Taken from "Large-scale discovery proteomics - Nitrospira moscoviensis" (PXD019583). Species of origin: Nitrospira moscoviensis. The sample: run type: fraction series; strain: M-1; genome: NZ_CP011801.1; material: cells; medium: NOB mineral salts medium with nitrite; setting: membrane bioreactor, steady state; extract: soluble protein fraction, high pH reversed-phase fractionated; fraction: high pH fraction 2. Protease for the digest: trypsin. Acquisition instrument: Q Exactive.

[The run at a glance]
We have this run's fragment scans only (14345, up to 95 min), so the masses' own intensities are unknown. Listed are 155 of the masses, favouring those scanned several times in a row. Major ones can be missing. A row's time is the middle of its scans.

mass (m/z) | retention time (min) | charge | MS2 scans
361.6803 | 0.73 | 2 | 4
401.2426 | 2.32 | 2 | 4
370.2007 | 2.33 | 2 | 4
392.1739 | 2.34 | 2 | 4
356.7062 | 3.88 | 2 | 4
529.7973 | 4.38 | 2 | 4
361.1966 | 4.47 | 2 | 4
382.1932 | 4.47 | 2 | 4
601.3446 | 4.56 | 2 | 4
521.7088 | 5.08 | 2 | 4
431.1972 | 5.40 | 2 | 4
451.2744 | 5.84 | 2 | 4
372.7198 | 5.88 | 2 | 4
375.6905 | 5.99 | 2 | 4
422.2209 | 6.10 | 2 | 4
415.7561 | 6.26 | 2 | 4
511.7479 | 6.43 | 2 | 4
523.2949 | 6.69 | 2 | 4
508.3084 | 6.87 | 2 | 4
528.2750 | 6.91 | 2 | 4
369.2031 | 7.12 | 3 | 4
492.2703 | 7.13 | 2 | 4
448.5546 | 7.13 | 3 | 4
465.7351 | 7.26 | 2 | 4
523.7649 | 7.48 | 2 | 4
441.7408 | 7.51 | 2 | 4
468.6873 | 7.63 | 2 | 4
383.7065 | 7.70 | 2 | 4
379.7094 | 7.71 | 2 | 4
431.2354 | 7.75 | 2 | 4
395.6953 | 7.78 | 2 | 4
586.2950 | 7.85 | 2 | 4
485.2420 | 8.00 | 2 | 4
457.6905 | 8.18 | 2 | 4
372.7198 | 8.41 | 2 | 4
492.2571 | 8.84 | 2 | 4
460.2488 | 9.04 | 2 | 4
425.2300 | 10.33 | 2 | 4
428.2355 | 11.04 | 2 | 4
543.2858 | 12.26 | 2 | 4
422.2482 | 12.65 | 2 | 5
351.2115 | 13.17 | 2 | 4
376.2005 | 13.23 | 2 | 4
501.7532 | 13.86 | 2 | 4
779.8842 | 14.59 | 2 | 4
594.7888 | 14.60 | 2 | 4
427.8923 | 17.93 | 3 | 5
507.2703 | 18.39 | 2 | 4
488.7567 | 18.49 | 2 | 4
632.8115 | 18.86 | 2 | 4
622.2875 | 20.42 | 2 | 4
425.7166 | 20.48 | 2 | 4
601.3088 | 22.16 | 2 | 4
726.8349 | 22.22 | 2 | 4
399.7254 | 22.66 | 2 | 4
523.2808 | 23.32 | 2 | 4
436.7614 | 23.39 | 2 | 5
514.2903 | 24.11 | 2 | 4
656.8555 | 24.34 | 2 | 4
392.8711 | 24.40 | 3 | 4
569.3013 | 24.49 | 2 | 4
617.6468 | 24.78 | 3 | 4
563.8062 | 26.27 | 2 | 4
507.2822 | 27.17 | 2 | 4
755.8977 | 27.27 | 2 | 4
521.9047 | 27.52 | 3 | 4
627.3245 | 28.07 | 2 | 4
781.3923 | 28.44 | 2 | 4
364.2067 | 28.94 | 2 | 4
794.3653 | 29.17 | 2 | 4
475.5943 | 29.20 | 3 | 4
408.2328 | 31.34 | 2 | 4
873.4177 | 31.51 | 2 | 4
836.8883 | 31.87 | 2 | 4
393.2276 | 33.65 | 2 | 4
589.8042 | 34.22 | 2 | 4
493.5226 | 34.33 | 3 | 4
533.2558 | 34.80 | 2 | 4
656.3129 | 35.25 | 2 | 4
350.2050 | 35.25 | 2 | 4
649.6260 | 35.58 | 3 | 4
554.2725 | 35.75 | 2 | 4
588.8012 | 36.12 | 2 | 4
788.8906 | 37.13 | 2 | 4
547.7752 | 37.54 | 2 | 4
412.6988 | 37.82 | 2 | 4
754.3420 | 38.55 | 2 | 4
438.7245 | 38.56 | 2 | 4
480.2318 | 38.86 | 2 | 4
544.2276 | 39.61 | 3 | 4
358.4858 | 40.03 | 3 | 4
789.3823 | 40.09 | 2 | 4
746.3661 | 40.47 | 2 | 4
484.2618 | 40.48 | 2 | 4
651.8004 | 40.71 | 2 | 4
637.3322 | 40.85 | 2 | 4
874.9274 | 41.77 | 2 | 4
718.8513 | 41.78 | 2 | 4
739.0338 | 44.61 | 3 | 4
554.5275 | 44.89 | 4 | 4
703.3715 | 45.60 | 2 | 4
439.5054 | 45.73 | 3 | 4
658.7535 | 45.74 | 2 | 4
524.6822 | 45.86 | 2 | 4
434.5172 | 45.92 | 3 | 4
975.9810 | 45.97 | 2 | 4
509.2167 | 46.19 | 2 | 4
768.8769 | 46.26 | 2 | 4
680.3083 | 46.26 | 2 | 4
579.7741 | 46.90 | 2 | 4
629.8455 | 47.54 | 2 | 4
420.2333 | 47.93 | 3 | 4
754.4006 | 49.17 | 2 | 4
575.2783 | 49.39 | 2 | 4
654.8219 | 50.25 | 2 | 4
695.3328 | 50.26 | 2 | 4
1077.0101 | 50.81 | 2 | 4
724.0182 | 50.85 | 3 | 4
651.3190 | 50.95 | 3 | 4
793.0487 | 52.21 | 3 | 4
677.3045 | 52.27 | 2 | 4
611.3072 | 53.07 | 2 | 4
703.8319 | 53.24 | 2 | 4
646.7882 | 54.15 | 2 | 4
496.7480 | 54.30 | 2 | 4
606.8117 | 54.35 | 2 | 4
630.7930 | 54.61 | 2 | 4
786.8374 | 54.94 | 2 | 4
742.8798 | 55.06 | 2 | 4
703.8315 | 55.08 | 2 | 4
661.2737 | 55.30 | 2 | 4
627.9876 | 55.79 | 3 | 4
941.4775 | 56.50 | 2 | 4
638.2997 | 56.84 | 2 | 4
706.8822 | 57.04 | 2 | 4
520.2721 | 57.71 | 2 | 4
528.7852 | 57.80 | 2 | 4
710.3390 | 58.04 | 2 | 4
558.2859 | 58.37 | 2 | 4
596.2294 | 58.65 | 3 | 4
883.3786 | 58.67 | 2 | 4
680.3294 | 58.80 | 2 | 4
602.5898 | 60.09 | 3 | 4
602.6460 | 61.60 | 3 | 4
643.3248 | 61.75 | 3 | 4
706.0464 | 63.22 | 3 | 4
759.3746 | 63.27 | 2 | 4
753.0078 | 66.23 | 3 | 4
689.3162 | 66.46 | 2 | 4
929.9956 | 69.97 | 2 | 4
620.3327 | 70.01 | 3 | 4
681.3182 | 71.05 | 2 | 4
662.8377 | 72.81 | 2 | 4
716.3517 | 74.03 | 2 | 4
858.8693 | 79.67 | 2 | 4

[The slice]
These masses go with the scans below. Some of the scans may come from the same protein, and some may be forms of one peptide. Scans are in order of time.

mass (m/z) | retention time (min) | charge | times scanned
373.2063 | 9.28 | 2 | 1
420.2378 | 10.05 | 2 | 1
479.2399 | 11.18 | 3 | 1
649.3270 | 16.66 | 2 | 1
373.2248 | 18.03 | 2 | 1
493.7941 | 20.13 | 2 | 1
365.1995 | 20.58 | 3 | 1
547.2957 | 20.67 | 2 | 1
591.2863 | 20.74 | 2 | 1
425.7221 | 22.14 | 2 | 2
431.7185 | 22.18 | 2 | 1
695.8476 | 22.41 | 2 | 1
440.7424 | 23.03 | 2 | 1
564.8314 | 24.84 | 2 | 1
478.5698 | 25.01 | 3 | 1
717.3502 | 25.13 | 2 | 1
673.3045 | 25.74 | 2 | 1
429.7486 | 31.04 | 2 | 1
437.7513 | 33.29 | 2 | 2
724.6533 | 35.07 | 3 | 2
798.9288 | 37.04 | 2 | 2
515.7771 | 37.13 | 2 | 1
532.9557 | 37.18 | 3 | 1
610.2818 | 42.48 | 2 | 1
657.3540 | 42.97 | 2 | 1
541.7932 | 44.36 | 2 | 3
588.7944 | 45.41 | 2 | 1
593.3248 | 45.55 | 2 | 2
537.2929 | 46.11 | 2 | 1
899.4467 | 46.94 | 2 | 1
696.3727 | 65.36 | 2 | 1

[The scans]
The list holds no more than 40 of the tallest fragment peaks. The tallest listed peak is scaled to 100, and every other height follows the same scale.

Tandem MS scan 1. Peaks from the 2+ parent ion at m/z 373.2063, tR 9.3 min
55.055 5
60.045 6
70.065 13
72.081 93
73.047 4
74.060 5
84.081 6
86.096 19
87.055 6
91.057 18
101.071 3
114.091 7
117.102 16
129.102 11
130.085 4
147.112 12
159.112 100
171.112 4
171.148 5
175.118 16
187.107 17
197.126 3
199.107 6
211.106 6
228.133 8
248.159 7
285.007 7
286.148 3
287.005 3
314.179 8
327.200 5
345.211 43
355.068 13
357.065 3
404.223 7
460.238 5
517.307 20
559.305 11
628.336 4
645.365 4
Annotation:
ion	m/z
y1+	147.112
y2+	248.159
y3+	345.211
y4+	460.238
y5+	559.305
b2+	187.107
y1-H2O+	129.102
y1-NH3+	130.085
y3-H2O+	327.200
a1+	60.045
a2+	159.112
PT-CO internal	171.112
PT internal	199.107
immonium P	70.065
immonium V	72.081
immonium T	74.060
immonium K-NH3	84.081
Rank 1: SVVDPTK
Conf.: firm

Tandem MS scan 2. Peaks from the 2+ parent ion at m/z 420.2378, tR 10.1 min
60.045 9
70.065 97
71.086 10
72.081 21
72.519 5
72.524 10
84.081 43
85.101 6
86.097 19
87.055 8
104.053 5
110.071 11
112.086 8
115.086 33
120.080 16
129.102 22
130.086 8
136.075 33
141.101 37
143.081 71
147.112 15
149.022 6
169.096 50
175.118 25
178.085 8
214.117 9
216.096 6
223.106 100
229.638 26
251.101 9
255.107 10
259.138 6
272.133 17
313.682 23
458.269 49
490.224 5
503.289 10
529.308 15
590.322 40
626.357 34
Annotation:
ion	m/z
y1+	175.118
y4+	458.269
y4++	229.638
y5+	529.308
y6+	626.357
y6++	313.682
b2+	143.081
b3+	214.117
a2+	115.086
AP-CO internal	141.101
AP internal	169.096
immonium S	60.045
immonium P	70.065
immonium V	72.081
immonium R-NH3	112.086
Rank 1: AAAPAPVSR
Conf.: firm

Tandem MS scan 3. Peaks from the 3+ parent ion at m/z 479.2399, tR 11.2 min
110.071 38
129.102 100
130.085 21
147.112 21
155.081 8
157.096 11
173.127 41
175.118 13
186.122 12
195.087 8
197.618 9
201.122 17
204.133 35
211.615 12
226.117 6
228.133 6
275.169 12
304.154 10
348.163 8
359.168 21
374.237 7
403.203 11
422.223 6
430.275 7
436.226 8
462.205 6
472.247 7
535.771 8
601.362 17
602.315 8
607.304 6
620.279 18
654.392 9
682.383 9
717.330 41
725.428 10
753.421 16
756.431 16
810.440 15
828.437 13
Annotation:
ion	m/z
y1+	175.118
y5+	620.279
y6+	717.330
y6++	359.168
y10++	535.771
y11+++	403.203
y12+++	436.226
b3-H2O+	348.163
a2+	201.122
GPA internal	226.117
immonium H	110.071
Rank 1: EVHGPAKPGEQMR
Conf.: good
Likely also present: SLDRPIAGK, charge 2, m/z 478.78; its peaks: y1+ 147.112, y2+ 204.133, y3+ 275.169, b4+ 472.247, b6+ 682.383, b7+ 753.421, y7+ 756.431, b8+ 810.440

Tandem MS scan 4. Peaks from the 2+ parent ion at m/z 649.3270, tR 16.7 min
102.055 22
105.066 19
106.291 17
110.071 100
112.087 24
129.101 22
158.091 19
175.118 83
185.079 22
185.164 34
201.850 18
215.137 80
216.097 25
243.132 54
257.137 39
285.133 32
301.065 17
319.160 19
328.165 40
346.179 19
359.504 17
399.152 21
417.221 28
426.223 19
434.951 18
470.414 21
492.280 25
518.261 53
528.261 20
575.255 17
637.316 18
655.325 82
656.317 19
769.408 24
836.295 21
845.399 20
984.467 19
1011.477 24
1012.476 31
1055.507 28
Annotation:
ion	m/z
y1+	175.118
y3+	346.179
y4+	417.221
y5+	518.261
y6+	655.325
y6++	328.165
y9+	984.467
y10+	1055.507
y10++	528.261
b2+	243.132
y1-NH3+	158.091
y6-H2O+	637.316
y6-H2O++	319.160
y8-H2O++	426.223
a2+	215.137
immonium E	102.055
immonium H	110.071
immonium R-NH3	112.087
Rank 1: IEADTIHTAGNR
Conf.: firm

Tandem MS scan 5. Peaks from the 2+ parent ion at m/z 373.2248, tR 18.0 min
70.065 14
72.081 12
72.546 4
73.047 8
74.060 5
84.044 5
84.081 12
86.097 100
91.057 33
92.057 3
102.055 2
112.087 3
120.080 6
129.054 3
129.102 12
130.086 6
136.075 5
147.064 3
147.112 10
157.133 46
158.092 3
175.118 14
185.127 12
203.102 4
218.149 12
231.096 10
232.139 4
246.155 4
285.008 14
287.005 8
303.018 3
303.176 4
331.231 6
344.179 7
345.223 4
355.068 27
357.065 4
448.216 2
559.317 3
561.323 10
Annotation:
ion	m/z
y1+	147.112
y2+	218.149
y3+	331.231
y5+	561.323
b2+	185.127
y1-H2O+	129.102
y1-NH3+	130.086
a2+	157.133
TE-CO internal	203.102
TE internal	231.096
LTE internal	344.179
immonium T	74.060
immonium E-H2O	84.044
immonium K-NH3	84.081
immonium L/I	86.097
immonium E	102.055
Rank 1: ALTELAK
Conf.: good

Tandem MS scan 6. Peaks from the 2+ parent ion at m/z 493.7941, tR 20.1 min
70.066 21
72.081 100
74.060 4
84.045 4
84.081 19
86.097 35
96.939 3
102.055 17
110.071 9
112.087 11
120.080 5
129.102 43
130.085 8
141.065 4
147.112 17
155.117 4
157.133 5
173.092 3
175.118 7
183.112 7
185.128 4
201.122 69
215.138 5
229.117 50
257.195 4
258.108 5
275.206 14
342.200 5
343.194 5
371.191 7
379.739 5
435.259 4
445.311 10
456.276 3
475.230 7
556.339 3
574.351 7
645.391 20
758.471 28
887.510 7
Annotation:
ion	m/z
y1+	147.112
y2+	275.206
y4+	445.311
y5+	574.351
y6+	645.391
y7+	758.471
y7++	379.739
y8+	887.510
b2+	229.117
b3+	342.200
y1-H2O+	129.102
y1-NH3+	130.085
y2-H2O+	257.195
y5-H2O+	556.339
y8-H2O++	435.259
a2+	201.122
LA-CO internal	157.133
LA internal	185.128
AEG internal	258.108
LAEG internal	371.191
immonium V	72.081
immonium E-H2O	84.045
immonium K-NH3	84.081
immonium L/I	86.097
immonium E	102.055
Rank 1: VELAEGLKK
Conf.: firm

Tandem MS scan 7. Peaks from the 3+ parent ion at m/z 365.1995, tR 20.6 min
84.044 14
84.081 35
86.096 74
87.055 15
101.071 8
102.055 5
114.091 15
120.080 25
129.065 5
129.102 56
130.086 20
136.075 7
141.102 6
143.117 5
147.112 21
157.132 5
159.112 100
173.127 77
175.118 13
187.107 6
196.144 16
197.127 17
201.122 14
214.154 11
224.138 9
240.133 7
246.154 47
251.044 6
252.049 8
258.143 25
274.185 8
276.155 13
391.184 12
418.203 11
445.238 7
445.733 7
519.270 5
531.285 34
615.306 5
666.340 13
Annotation:
ion	m/z
y1+	147.112
y2+	276.155
y3+	391.184
y4+	519.270
y5+	666.340
b2+	187.107
y1-H2O+	129.102
y1-NH3+	130.086
y2-H2O+	258.143
y7-H2O++	445.238
y7-NH3++	445.733
a2+	159.112
immonium E-H2O	84.044
immonium K-NH3	84.081
immonium L/I	86.096
immonium Q	101.071
immonium E	102.055
immonium F	120.080
Rank 1: SVQIFKDEK
Conf.: firm

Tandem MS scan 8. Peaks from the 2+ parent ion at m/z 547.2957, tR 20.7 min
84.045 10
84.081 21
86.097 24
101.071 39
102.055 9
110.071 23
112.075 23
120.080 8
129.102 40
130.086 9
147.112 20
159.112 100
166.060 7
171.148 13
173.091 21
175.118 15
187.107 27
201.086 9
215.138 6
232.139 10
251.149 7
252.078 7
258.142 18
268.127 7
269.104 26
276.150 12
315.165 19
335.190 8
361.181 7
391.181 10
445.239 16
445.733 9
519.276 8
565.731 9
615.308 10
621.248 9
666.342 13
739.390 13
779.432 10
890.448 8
The same neutral mass as scan 7, at another charge and at about the same time. The peaks in common include scan 7's b2+, y1+, y3+, y4+ and y5+.
Annotation:
ion	m/z
y1+	147.112
y3+	391.181
y4+	519.276
y5+	666.342
y6+	779.432
b2+	187.107
b3+	315.165
y1-H2O+	129.102
y1-NH3+	130.086
y2-H2O+	258.142
y7-NH3+	890.448
y7-H2O++	445.239
y7-NH3++	445.733
a2+	159.112
immonium E-H2O	84.045
immonium K-NH3	84.081
immonium L/I	86.097
immonium Q	101.071
immonium E	102.055
immonium F	120.080
Rank 1: SVQIFKDEK
Conf.: firm

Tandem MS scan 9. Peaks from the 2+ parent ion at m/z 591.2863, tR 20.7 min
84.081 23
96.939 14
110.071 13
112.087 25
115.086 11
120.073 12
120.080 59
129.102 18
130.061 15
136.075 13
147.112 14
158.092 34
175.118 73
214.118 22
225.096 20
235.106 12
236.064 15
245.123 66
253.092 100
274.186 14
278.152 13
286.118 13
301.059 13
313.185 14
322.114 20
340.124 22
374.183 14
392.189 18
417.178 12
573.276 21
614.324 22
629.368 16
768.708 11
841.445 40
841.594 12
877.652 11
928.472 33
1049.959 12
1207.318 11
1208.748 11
Annotation:
ion	m/z
y1+	175.118
y2+	274.186
y6+	629.368
y8+	841.445
y9+	928.472
b2+	253.092
b3+	340.124
y1-NH3+	158.092
b3-H2O+	322.114
b8-NH3++	417.178
a2+	225.096
GGV internal	214.118
immonium H	110.071
immonium R-NH3	112.087
Rank 1: DHSPDQLGGVR selected as M+1
Conf.: firm

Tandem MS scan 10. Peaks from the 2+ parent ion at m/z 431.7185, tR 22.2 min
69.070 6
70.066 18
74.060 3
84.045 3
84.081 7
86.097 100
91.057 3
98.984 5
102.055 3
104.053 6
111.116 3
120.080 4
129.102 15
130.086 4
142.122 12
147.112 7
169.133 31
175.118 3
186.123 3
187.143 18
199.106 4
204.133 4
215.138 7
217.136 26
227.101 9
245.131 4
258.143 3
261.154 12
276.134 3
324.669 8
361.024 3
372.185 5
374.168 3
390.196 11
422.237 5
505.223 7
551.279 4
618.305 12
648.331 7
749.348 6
Annotation:
ion	m/z
y1+	147.112
y2+	204.133
y3+	261.154
y4+	390.196
y5+	505.223
y6+	618.305
y7+	749.348
b2+	245.131
y1-H2O+	129.102
y1-NH3+	130.086
y2-H2O+	186.123
y4-H2O+	372.185
a2+	217.136
immonium E-H2O	84.045
immonium K-NH3	84.081
immonium L/I	86.097
immonium E	102.055
immonium M	104.053
Rank 1: IMLDEGGK
Conf.: firm

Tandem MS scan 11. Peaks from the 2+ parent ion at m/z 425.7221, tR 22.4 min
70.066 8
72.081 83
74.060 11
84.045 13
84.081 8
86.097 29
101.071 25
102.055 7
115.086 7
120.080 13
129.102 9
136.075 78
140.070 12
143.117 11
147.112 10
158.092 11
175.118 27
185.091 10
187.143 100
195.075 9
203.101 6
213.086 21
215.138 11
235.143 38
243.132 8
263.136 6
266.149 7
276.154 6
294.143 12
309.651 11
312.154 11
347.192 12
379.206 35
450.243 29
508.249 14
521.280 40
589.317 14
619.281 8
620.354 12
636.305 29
Annotation:
ion	m/z
y1+	175.118
y3+	379.206
y4+	450.243
y5+	521.280
y6+	620.354
y1-NH3+	158.092
b2-H2O+	213.086
b3-H2O+	312.154
a1+	102.055
a2+	203.101
immonium V	72.081
immonium T	74.060
immonium E-H2O	84.045
immonium F	120.080
Rank 1: ETVAAGFR
Conf.: good
Other possibilities: TLQEGFR - speculative

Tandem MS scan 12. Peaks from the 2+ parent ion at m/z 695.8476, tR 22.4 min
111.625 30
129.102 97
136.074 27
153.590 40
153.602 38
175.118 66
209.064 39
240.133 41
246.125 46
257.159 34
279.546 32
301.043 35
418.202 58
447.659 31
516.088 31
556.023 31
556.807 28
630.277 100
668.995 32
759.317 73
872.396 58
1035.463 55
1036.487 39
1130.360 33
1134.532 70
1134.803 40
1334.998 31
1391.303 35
Annotation:
ion	m/z
y1+	175.118
y3+	418.202
y5+	630.277
y6+	759.317
y7+	872.396
y8+	1035.463
y9+	1134.532
b2+	257.159
b2-NH3+	240.133
immonium Y	136.074
Rank 1: KQVYLEPDQDR
Conf.: firm

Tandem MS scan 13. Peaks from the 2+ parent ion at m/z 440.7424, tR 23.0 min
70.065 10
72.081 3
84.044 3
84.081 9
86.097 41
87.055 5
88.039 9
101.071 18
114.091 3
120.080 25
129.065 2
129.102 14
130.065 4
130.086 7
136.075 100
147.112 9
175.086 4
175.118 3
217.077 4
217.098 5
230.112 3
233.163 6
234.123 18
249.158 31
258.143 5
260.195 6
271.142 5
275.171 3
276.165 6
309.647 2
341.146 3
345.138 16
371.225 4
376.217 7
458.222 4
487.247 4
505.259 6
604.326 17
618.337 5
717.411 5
Annotation:
ion	m/z
y1+	147.112
y2+	260.195
y5+	604.326
y6+	717.411
y1-H2O+	129.102
y1-NH3+	130.086
y3-NH3+	371.225
a2+	249.158
SEQ internal	345.138
LSEQ internal	458.222
immonium E-H2O	84.044
immonium K-NH3	84.081
immonium L/I	86.097
immonium Q	101.071
immonium Y	136.075
Rank 1: YLSEQIK
Conf.: fair

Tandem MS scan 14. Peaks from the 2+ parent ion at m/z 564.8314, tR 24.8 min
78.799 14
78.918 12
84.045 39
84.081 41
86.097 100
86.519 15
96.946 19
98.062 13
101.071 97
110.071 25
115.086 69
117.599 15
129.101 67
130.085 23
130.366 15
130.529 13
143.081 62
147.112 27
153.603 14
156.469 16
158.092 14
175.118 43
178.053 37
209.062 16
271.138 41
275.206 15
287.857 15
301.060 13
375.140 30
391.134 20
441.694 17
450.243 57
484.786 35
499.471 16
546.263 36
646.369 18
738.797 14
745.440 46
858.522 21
Annotation:
ion	m/z
y1+	147.112
y2+	275.206
y5+	646.369
y6+	745.440
y7+	858.522
b2+	143.081
b3+	271.138
y1-H2O+	129.101
y1-NH3+	130.085
y8-H2O++	484.786
a2+	115.086
immonium E-H2O	84.045
immonium K-NH3	84.081
immonium L/I	86.097
immonium Q	101.071
Rank 1: AAQIVEELKK
Conf.: firm

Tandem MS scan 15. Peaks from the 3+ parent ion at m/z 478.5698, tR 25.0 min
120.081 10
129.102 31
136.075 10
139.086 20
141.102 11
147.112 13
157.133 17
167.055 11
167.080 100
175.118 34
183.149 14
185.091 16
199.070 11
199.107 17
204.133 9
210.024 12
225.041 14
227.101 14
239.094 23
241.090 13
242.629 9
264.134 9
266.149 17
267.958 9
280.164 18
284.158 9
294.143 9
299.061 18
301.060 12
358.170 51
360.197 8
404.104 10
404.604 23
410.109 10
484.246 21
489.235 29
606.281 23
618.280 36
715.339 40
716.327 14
Annotation:
ion	m/z
y1+	175.118
y3+	360.197
y4+	489.235
y5+	618.280
y6+	715.339
y6++	358.170
b6+	606.281
immonium Y	136.075
Rank 1: KEYAGGLPEENAR
Conf.: firm

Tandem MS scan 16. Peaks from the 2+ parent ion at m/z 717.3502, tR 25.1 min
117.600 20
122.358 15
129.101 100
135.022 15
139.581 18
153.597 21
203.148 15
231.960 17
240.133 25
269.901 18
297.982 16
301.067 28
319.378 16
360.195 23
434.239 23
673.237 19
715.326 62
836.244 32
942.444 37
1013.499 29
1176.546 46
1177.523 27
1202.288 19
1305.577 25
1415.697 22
Annotation:
ion	m/z
y3+	360.195
y6+	715.326
y10+	1013.499
y11+	1176.546
b2-H2O+	240.133
Rank 1: KEYAGGLPEENAR
Conf.: good

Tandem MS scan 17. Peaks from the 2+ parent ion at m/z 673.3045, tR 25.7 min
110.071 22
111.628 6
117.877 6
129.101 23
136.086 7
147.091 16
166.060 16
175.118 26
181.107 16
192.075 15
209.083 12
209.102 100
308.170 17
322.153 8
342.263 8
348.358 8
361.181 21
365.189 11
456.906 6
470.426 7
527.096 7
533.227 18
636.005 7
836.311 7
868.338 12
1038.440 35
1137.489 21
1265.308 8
Annotation:
ion	m/z
y1+	175.118
y3+	361.181
y5+	533.227
y8+	868.338
y10+	1038.440
b2+	209.102
b3+	308.170
b4+	365.189
a2+	181.107
immonium H	110.071
Rank 1: AHVGIGYDGDADR
Conf.: firm

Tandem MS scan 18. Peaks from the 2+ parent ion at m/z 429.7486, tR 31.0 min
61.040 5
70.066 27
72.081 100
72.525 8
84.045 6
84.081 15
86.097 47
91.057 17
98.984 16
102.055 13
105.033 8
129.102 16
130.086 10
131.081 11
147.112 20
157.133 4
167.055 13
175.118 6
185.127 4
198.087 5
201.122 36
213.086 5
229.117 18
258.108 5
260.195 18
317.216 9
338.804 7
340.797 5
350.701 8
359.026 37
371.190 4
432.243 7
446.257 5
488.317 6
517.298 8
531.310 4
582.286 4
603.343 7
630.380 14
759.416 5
Relative to scan 6, this peptide measures about 128.09 Da lighter. Shared peaks include scan 6's b2+ and y1+. Shifted by that mass: scan 6's y4+ to 317.216 (y3+ here), y5+ to 446.257 (y4+ here), y6+ to 517.298 (y5+ here), y7+ to 630.380 (y6+ here), y8+ to 759.416 (y7+ here).
Annotation:
ion	m/z
y1+	147.112
y2+	260.195
y3+	317.216
y4+	446.257
y5+	517.298
y6+	630.380
y7+	759.416
b2+	229.117
y1-H2O+	129.102
y1-NH3+	130.086
a2+	201.122
LA-CO internal	157.133
LA internal	185.127
AEG internal	258.108
LAEG internal	371.190
immonium V	72.081
immonium E-H2O	84.045
immonium K-NH3	84.081
immonium L/I	86.097
immonium E	102.055
Rank 1: VELAEGLK
Conf.: firm

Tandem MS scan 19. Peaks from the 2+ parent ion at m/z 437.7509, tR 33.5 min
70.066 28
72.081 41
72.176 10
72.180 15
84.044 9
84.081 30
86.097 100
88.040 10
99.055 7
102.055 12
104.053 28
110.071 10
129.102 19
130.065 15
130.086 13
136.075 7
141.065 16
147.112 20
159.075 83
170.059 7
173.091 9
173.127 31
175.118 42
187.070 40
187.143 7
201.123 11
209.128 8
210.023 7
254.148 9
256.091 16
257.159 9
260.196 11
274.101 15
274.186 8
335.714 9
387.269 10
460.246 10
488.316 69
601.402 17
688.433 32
Annotation:
ion	m/z
y1+	175.118
y2+	274.186
y3+	387.269
y4+	488.316
y5+	601.402
y6+	688.433
b2+	187.070
b3+	274.101
y2-NH3+	257.159
y6-H2O++	335.714
b3-H2O+	256.091
a1+	88.040
a2+	159.075
SI-CO internal	173.127
SI internal	201.123
immonium V	72.081
immonium L/I	86.097
Rank 1: DASITIVR
Conf.: firm

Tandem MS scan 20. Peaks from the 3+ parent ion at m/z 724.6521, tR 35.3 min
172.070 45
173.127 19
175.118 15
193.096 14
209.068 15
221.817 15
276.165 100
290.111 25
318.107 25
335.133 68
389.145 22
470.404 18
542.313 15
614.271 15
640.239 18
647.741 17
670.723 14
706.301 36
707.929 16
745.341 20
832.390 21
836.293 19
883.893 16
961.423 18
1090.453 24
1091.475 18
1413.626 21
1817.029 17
Annotation:
ion	m/z
y1+	175.118
y2+	276.165
y7+	745.341
y9+	961.423
y10+	1090.453
y11++	614.271
y13++	706.301
y17++	883.893
b2+	172.070
b3+	335.133
b3-NH3+	318.107
b4-NH3+	389.145
Rank 1: NGYAAIGNPSHEESPAGEDTR
Conf.: firm

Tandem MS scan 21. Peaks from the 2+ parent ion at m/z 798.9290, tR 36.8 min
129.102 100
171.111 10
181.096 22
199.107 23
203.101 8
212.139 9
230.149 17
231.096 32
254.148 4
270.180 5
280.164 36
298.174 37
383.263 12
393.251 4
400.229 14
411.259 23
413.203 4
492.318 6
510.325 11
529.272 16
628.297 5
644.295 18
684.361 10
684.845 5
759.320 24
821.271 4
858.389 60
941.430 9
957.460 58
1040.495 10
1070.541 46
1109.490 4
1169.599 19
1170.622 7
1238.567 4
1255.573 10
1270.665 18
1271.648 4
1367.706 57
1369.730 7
Annotation:
ion	m/z
y4+	400.229
y5+	529.272
y6+	644.295
y7+	759.320
y8+	858.389
y9+	957.460
y10+	1070.541
y11+	1169.599
y12+	1270.665
y13+	1367.706
y13++	684.361
b2+	230.149
b2-H2O+	212.139
b8-NH3++	411.259
PT-CO internal	171.111
PT-H2O internal	181.096
PT internal	199.107
PTV-H2O internal	280.164
PTV internal	298.174
PTVLV internal	510.325
Rank 1: TKPTVLVVDDEAGPR
Conf.: firm

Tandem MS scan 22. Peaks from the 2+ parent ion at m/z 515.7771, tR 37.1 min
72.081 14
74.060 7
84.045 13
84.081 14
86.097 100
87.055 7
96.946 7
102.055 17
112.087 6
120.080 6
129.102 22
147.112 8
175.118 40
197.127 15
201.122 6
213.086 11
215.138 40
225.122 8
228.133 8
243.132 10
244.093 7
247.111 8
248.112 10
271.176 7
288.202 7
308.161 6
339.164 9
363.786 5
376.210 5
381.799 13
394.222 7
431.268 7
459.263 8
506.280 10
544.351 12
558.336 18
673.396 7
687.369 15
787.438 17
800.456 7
Annotation:
ion	m/z
y1+	175.118
y2+	288.202
y4+	459.263
y5+	558.336
y6+	687.369
y7+	800.456
y2-NH3+	271.176
b2-H2O+	213.086
a1+	102.055
TL-H2O internal	197.127
TL internal	215.138
LE-H2O internal	225.122
LE internal	243.132
immonium V	72.081
immonium T	74.060
immonium E-H2O	84.045
immonium L/I	86.097
immonium N	87.055
immonium R-NH3	112.087
Rank 1: ETLEVNGLR
Conf.: firm

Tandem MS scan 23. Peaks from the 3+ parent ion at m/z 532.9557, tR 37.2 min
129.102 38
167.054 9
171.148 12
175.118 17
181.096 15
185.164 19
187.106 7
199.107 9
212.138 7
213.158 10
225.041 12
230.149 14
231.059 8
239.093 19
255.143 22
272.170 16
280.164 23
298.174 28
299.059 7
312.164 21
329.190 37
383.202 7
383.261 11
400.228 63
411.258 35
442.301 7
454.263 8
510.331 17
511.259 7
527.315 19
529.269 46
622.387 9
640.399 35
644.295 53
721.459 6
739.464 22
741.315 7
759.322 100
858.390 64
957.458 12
Same neutral mass as scan 21, in a different charge state and at about the same time. Recurring here: that scan's b2+, y4+, y5+, y6+, y7+, y8+ and y9+.
Annotation:
ion	m/z
y1+	175.118
y2+	272.170
y3+	329.190
y4+	400.228
y5+	529.269
y6+	644.295
y7+	759.322
y8+	858.390
y9+	957.458
b2+	230.149
b5+	527.315
b6+	640.399
b7+	739.464
y2-NH3+	255.143
y3-NH3+	312.164
y4-NH3+	383.202
y5-H2O+	511.259
y7-H2O+	741.315
b2-H2O+	212.138
b6-H2O+	622.387
b7-H2O+	721.459
b8-NH3++	411.258
PT-H2O internal	181.096
VL-CO internal	185.164
PT internal	199.107
VL internal	213.158
DD internal	231.059
PTV-H2O internal	280.164
PTV internal	298.174
Rank 1: TKPTVLVVDDEAGPR
Conf.: firm

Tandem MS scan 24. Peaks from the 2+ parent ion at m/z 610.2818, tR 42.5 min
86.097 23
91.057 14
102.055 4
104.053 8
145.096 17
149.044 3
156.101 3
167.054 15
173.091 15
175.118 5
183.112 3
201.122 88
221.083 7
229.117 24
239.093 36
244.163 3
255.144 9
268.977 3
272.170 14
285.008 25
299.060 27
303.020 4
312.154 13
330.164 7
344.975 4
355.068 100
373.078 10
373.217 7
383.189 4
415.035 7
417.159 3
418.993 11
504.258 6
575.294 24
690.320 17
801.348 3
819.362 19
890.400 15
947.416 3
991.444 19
Annotation:
ion	m/z
y1+	175.118
y2+	272.170
y3+	373.217
y4+	504.258
y5+	575.294
y6+	690.320
y7+	819.362
y8+	890.400
y9+	991.444
b2+	229.117
b3+	330.164
y2-NH3+	255.144
y7-H2O+	801.348
b3-H2O+	312.154
b4-H2O+	383.189
a2+	201.122
TA-CO internal	145.096
TA internal	173.091
TAED internal	417.159
immonium L/I	86.097
immonium E	102.055
immonium M	104.053
Rank 1: DITAEDAMTPR
Conf.: firm

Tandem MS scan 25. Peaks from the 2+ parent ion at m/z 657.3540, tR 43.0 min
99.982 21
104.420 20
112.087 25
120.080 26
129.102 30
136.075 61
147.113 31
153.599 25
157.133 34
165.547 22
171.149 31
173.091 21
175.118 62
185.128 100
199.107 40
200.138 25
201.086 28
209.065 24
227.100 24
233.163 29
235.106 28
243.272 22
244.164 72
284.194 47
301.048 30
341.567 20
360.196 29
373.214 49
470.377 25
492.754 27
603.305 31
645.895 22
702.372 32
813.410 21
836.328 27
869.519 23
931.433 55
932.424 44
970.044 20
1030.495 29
Annotation:
ion	m/z
y1+	175.118
y3+	373.214
y5+	603.305
y6+	702.372
y8+	931.433
y9+	1030.495
b2+	185.128
b3+	284.194
a2+	157.133
immonium R-NH3	112.087
Rank 1: LAVVNDVTEPTR
Conf.: firm

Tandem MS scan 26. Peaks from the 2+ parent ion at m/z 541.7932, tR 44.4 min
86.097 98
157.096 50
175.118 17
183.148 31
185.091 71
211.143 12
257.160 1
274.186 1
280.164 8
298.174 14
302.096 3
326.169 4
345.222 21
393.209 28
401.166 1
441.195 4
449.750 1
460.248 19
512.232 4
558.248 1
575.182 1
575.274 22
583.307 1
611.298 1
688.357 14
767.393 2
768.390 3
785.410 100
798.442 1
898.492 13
Annotation:
ion	m/z
y1+	175.118
y2+	274.186
y3+	345.222
y4+	460.248
y5+	575.274
y6+	688.357
y7+	785.410
y7++	393.209
y8+	898.492
y8++	449.750
b2+	185.091
b3+	298.174
y2-NH3+	257.160
y5-NH3+	558.248
y7-H2O+	767.393
y7-NH3+	768.390
b3-H2O+	280.164
a2+	157.096
PL-CO internal	183.148
PL internal	211.143
DDA internal	302.096
PID internal	326.169
DDAV internal	401.166
PIDD internal	441.195
PIDDA internal	512.232
PIDDAV internal	611.298
immonium L/I	86.097
Rank 1: SPLPIDDAVR
Conf.: firm

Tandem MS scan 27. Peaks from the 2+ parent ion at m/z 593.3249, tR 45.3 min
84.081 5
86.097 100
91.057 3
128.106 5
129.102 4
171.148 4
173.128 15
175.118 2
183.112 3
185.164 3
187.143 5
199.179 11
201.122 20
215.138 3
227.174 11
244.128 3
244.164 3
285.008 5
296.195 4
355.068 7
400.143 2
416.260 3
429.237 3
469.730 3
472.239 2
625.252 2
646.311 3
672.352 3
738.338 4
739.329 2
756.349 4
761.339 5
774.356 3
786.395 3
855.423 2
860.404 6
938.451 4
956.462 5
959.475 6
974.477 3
Annotation:
ion	m/z
y1+	175.118
y4+	416.260
y6+	646.311
y7+	761.339
y8+	860.404
y9+	959.475
b2+	227.174
a2+	199.179
immonium L/I	86.097
Rank 1: ILVVDDDAVAR
Conf.: firm

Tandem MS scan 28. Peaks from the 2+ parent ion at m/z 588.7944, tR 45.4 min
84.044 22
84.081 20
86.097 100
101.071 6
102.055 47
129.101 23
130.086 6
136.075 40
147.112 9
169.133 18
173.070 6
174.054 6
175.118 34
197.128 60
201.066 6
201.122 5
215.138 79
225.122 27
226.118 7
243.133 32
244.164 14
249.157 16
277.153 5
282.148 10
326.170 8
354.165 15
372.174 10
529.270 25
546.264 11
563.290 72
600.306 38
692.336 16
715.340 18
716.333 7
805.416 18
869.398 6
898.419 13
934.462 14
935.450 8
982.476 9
Annotation:
ion	m/z
y1+	175.118
y4+	563.290
y4++	282.148
y5+	692.336
y6+	805.416
y7+	934.462
b2+	243.133
b3+	372.174
y4-NH3+	546.264
b2-H2O+	225.122
b3-H2O+	354.165
a1+	102.055
a2+	215.138
immonium E-H2O	84.044
immonium L/I	86.097
immonium Q	101.071
immonium Y	136.075
Rank 1: ELELEPYQR
Conf.: firm

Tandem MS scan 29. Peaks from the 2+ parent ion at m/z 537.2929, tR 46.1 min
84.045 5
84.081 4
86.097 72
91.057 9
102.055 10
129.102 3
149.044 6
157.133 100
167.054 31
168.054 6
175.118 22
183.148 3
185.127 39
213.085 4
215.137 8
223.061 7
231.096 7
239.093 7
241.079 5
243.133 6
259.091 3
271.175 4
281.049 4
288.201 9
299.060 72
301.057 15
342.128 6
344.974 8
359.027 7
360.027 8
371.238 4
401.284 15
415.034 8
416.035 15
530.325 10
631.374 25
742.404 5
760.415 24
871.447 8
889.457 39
Annotation:
ion	m/z
y1+	175.118
y2+	288.201
y3+	401.284
y4+	530.325
y5+	631.374
y6+	760.415
y7+	889.457
b2+	185.127
y2-NH3+	271.175
y6-H2O+	742.404
y7-H2O+	871.447
a2+	157.133
ET-H2O internal	213.085
LE-CO internal	215.137
ET internal	231.096
EE-H2O internal	241.079
LE internal	243.133
EE internal	259.091
immonium E-H2O	84.045
immonium L/I	86.097
immonium E	102.055
Rank 1: ALEETELLR
Conf.: firm

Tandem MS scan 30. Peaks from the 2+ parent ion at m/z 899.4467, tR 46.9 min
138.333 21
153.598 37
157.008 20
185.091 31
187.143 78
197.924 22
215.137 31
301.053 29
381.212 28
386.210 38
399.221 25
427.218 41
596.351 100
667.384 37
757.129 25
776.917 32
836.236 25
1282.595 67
Annotation:
ion	m/z
y4+	386.210
y6+	596.351
y7+	667.384
y12+	1282.595
b2+	215.137
b4-H2O+	399.221
a2+	187.143
Rank 1: TLTTVDQENEAPLGPGR
Conf.: good

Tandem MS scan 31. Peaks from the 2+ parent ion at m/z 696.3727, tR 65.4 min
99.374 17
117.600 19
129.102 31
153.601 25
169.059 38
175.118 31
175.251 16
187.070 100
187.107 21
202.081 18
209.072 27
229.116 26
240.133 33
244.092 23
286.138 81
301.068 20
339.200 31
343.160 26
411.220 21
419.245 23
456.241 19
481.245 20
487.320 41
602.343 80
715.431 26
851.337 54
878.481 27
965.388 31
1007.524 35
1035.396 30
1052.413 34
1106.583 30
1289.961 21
Annotation:
ion	m/z
y4+	487.320
y5+	602.343
y6+	715.431
y7+	878.481
y8+	1007.524
y9+	1106.583
b2+	187.070
b3+	286.138
y1-H2O+	129.102
b2-H2O+	169.059
N(deam)QV internal	343.160
LN(deam)QV internal	456.241
Rank 1: EGVVEYLN(deam)QVLK
Conf.: firm

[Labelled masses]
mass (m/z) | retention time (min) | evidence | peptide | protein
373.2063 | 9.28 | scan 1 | SVVDPTK | Putative UDP-glucose 4-epimerase (A0A0K2GHX0)
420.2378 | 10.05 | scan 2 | AAAPAPVSR | tatA
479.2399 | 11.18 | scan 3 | EVHGPAKPGEQMR | Putative UDP-glucose 4-epimerase (A0A0K2GHX0)
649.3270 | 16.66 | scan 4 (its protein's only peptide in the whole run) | IEADTIHTAGNR | Putative Steroid Delta-isomerase (A0A0K2GE06) (rests on one peptide)
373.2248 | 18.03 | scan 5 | ALTELAK | HlyC/CorC family transporter (A0A0K2GCM9)
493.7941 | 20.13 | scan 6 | VELAEGLKK | Putative UDP-glucose 4-epimerase (A0A0K2GHX0)
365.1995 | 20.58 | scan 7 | SVQIFKDEK | HlyC/CorC family transporter (A0A0K2GCM9)
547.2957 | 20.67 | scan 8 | SVQIFKDEK | HlyC/CorC family transporter (A0A0K2GCM9)
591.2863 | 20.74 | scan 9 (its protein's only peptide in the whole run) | DHSPDQLGGVR selected as M+1 | Putative Nitrite oxidoreductase, membrane subunit (A0A0K2GHZ1) (rests on one peptide)
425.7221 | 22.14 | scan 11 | ETVAAGFR | sucC
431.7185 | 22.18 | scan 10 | IMLDEGGK | HlyC/CorC family transporter (A0A0K2GCM9)
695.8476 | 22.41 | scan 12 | KQVYLEPDQDR | Predicted DNA-binding protein ribbon-helix-helix domain-containing protein (A0A0K2GES8)
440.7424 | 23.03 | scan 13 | YLSEQIK (uncertain) | bfrA, if the peptide is right
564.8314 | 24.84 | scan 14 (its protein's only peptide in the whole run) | AAQIVEELKK | nuoF (rests on one peptide)
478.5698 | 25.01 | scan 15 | KEYAGGLPEENAR | trpD
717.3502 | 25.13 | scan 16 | KEYAGGLPEENAR | trpD
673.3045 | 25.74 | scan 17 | AHVGIGYDGDADR | manB
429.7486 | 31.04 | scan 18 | VELAEGLK | Putative UDP-glucose 4-epimerase (A0A0K2GHX0)
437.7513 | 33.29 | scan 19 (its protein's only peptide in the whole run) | DASITIVR | DNA binding HTH domain-containing protein (A0A0K2G7C4) (rests on one peptide)
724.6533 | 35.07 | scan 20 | NGYAAIGNPSHEESPAGEDTR | Putative Response regulator with HD domain (A0A0K2GAG8)
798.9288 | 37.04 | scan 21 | TKPTVLVVDDEAGPR | Putative Response regulator with HD domain (A0A0K2GAG8)
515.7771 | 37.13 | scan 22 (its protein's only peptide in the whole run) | ETLEVNGLR | fabH (rests on one peptide)
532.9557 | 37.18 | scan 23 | TKPTVLVVDDEAGPR | Putative Response regulator with HD domain (A0A0K2GAG8)
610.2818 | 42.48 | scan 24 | DITAEDAMTPR | HlyC/CorC family transporter (A0A0K2GCM9)
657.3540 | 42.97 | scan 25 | LAVVNDVTEPTR | histidine kinase (A0A0K2GI41)
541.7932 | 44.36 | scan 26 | SPLPIDDAVR | Putative Response regulator with HD domain (A0A0K2GAG8)
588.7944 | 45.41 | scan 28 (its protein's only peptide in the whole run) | ELELEPYQR | PilZ domain-containing protein (A0A0K2GFA4) (rests on one peptide)
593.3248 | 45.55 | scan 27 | ILVVDDDAVAR | atoC
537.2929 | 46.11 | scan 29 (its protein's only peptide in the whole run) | ALEETELLR | Uncharacterized protein (A0A0K2G9V9) (rests on one peptide)
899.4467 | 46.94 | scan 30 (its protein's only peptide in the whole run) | TLTTVDQENEAPLGPGR | Putative Nitrite oxidoreductase, membrane subunit (A0A0K2GHZ1) (rests on one peptide)
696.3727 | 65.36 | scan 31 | EGVVEYLN(deam)QVLK | bfrA

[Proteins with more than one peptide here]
- Scans 1, 3, 6 and 18: 4 peptides of Putative UDP-glucose 4-epimerase (NITMOv2_4165, A0A0K2GHX0). These scans cover residues 259-278 and 289-297 of its 307 residues.
- Scans 5, 7, 8, 10 and 24: 4 peptides of HlyC/CorC family transporter (NITMOv2_2300, A0A0K2GCM9). These scans cover residues 169-176, 196-206, 252-258 and 404-412 of its 424 residues.
- Scans 9 and 30: 2 peptides of Putative Nitrite oxidoreductase, membrane subunit (NITMOv2_4208, A0A0K2GHZ1). These scans cover residues 150-160 and 210-226 of its 262 residues.
- Scans 20, 21, 23 and 26: 3 peptides of Putative Response regulator with HD domain (NITMOv2_1447, A0A0K2GAG8). These scans cover residues 9-23, 160-180 and 327-336 of its 380 residues.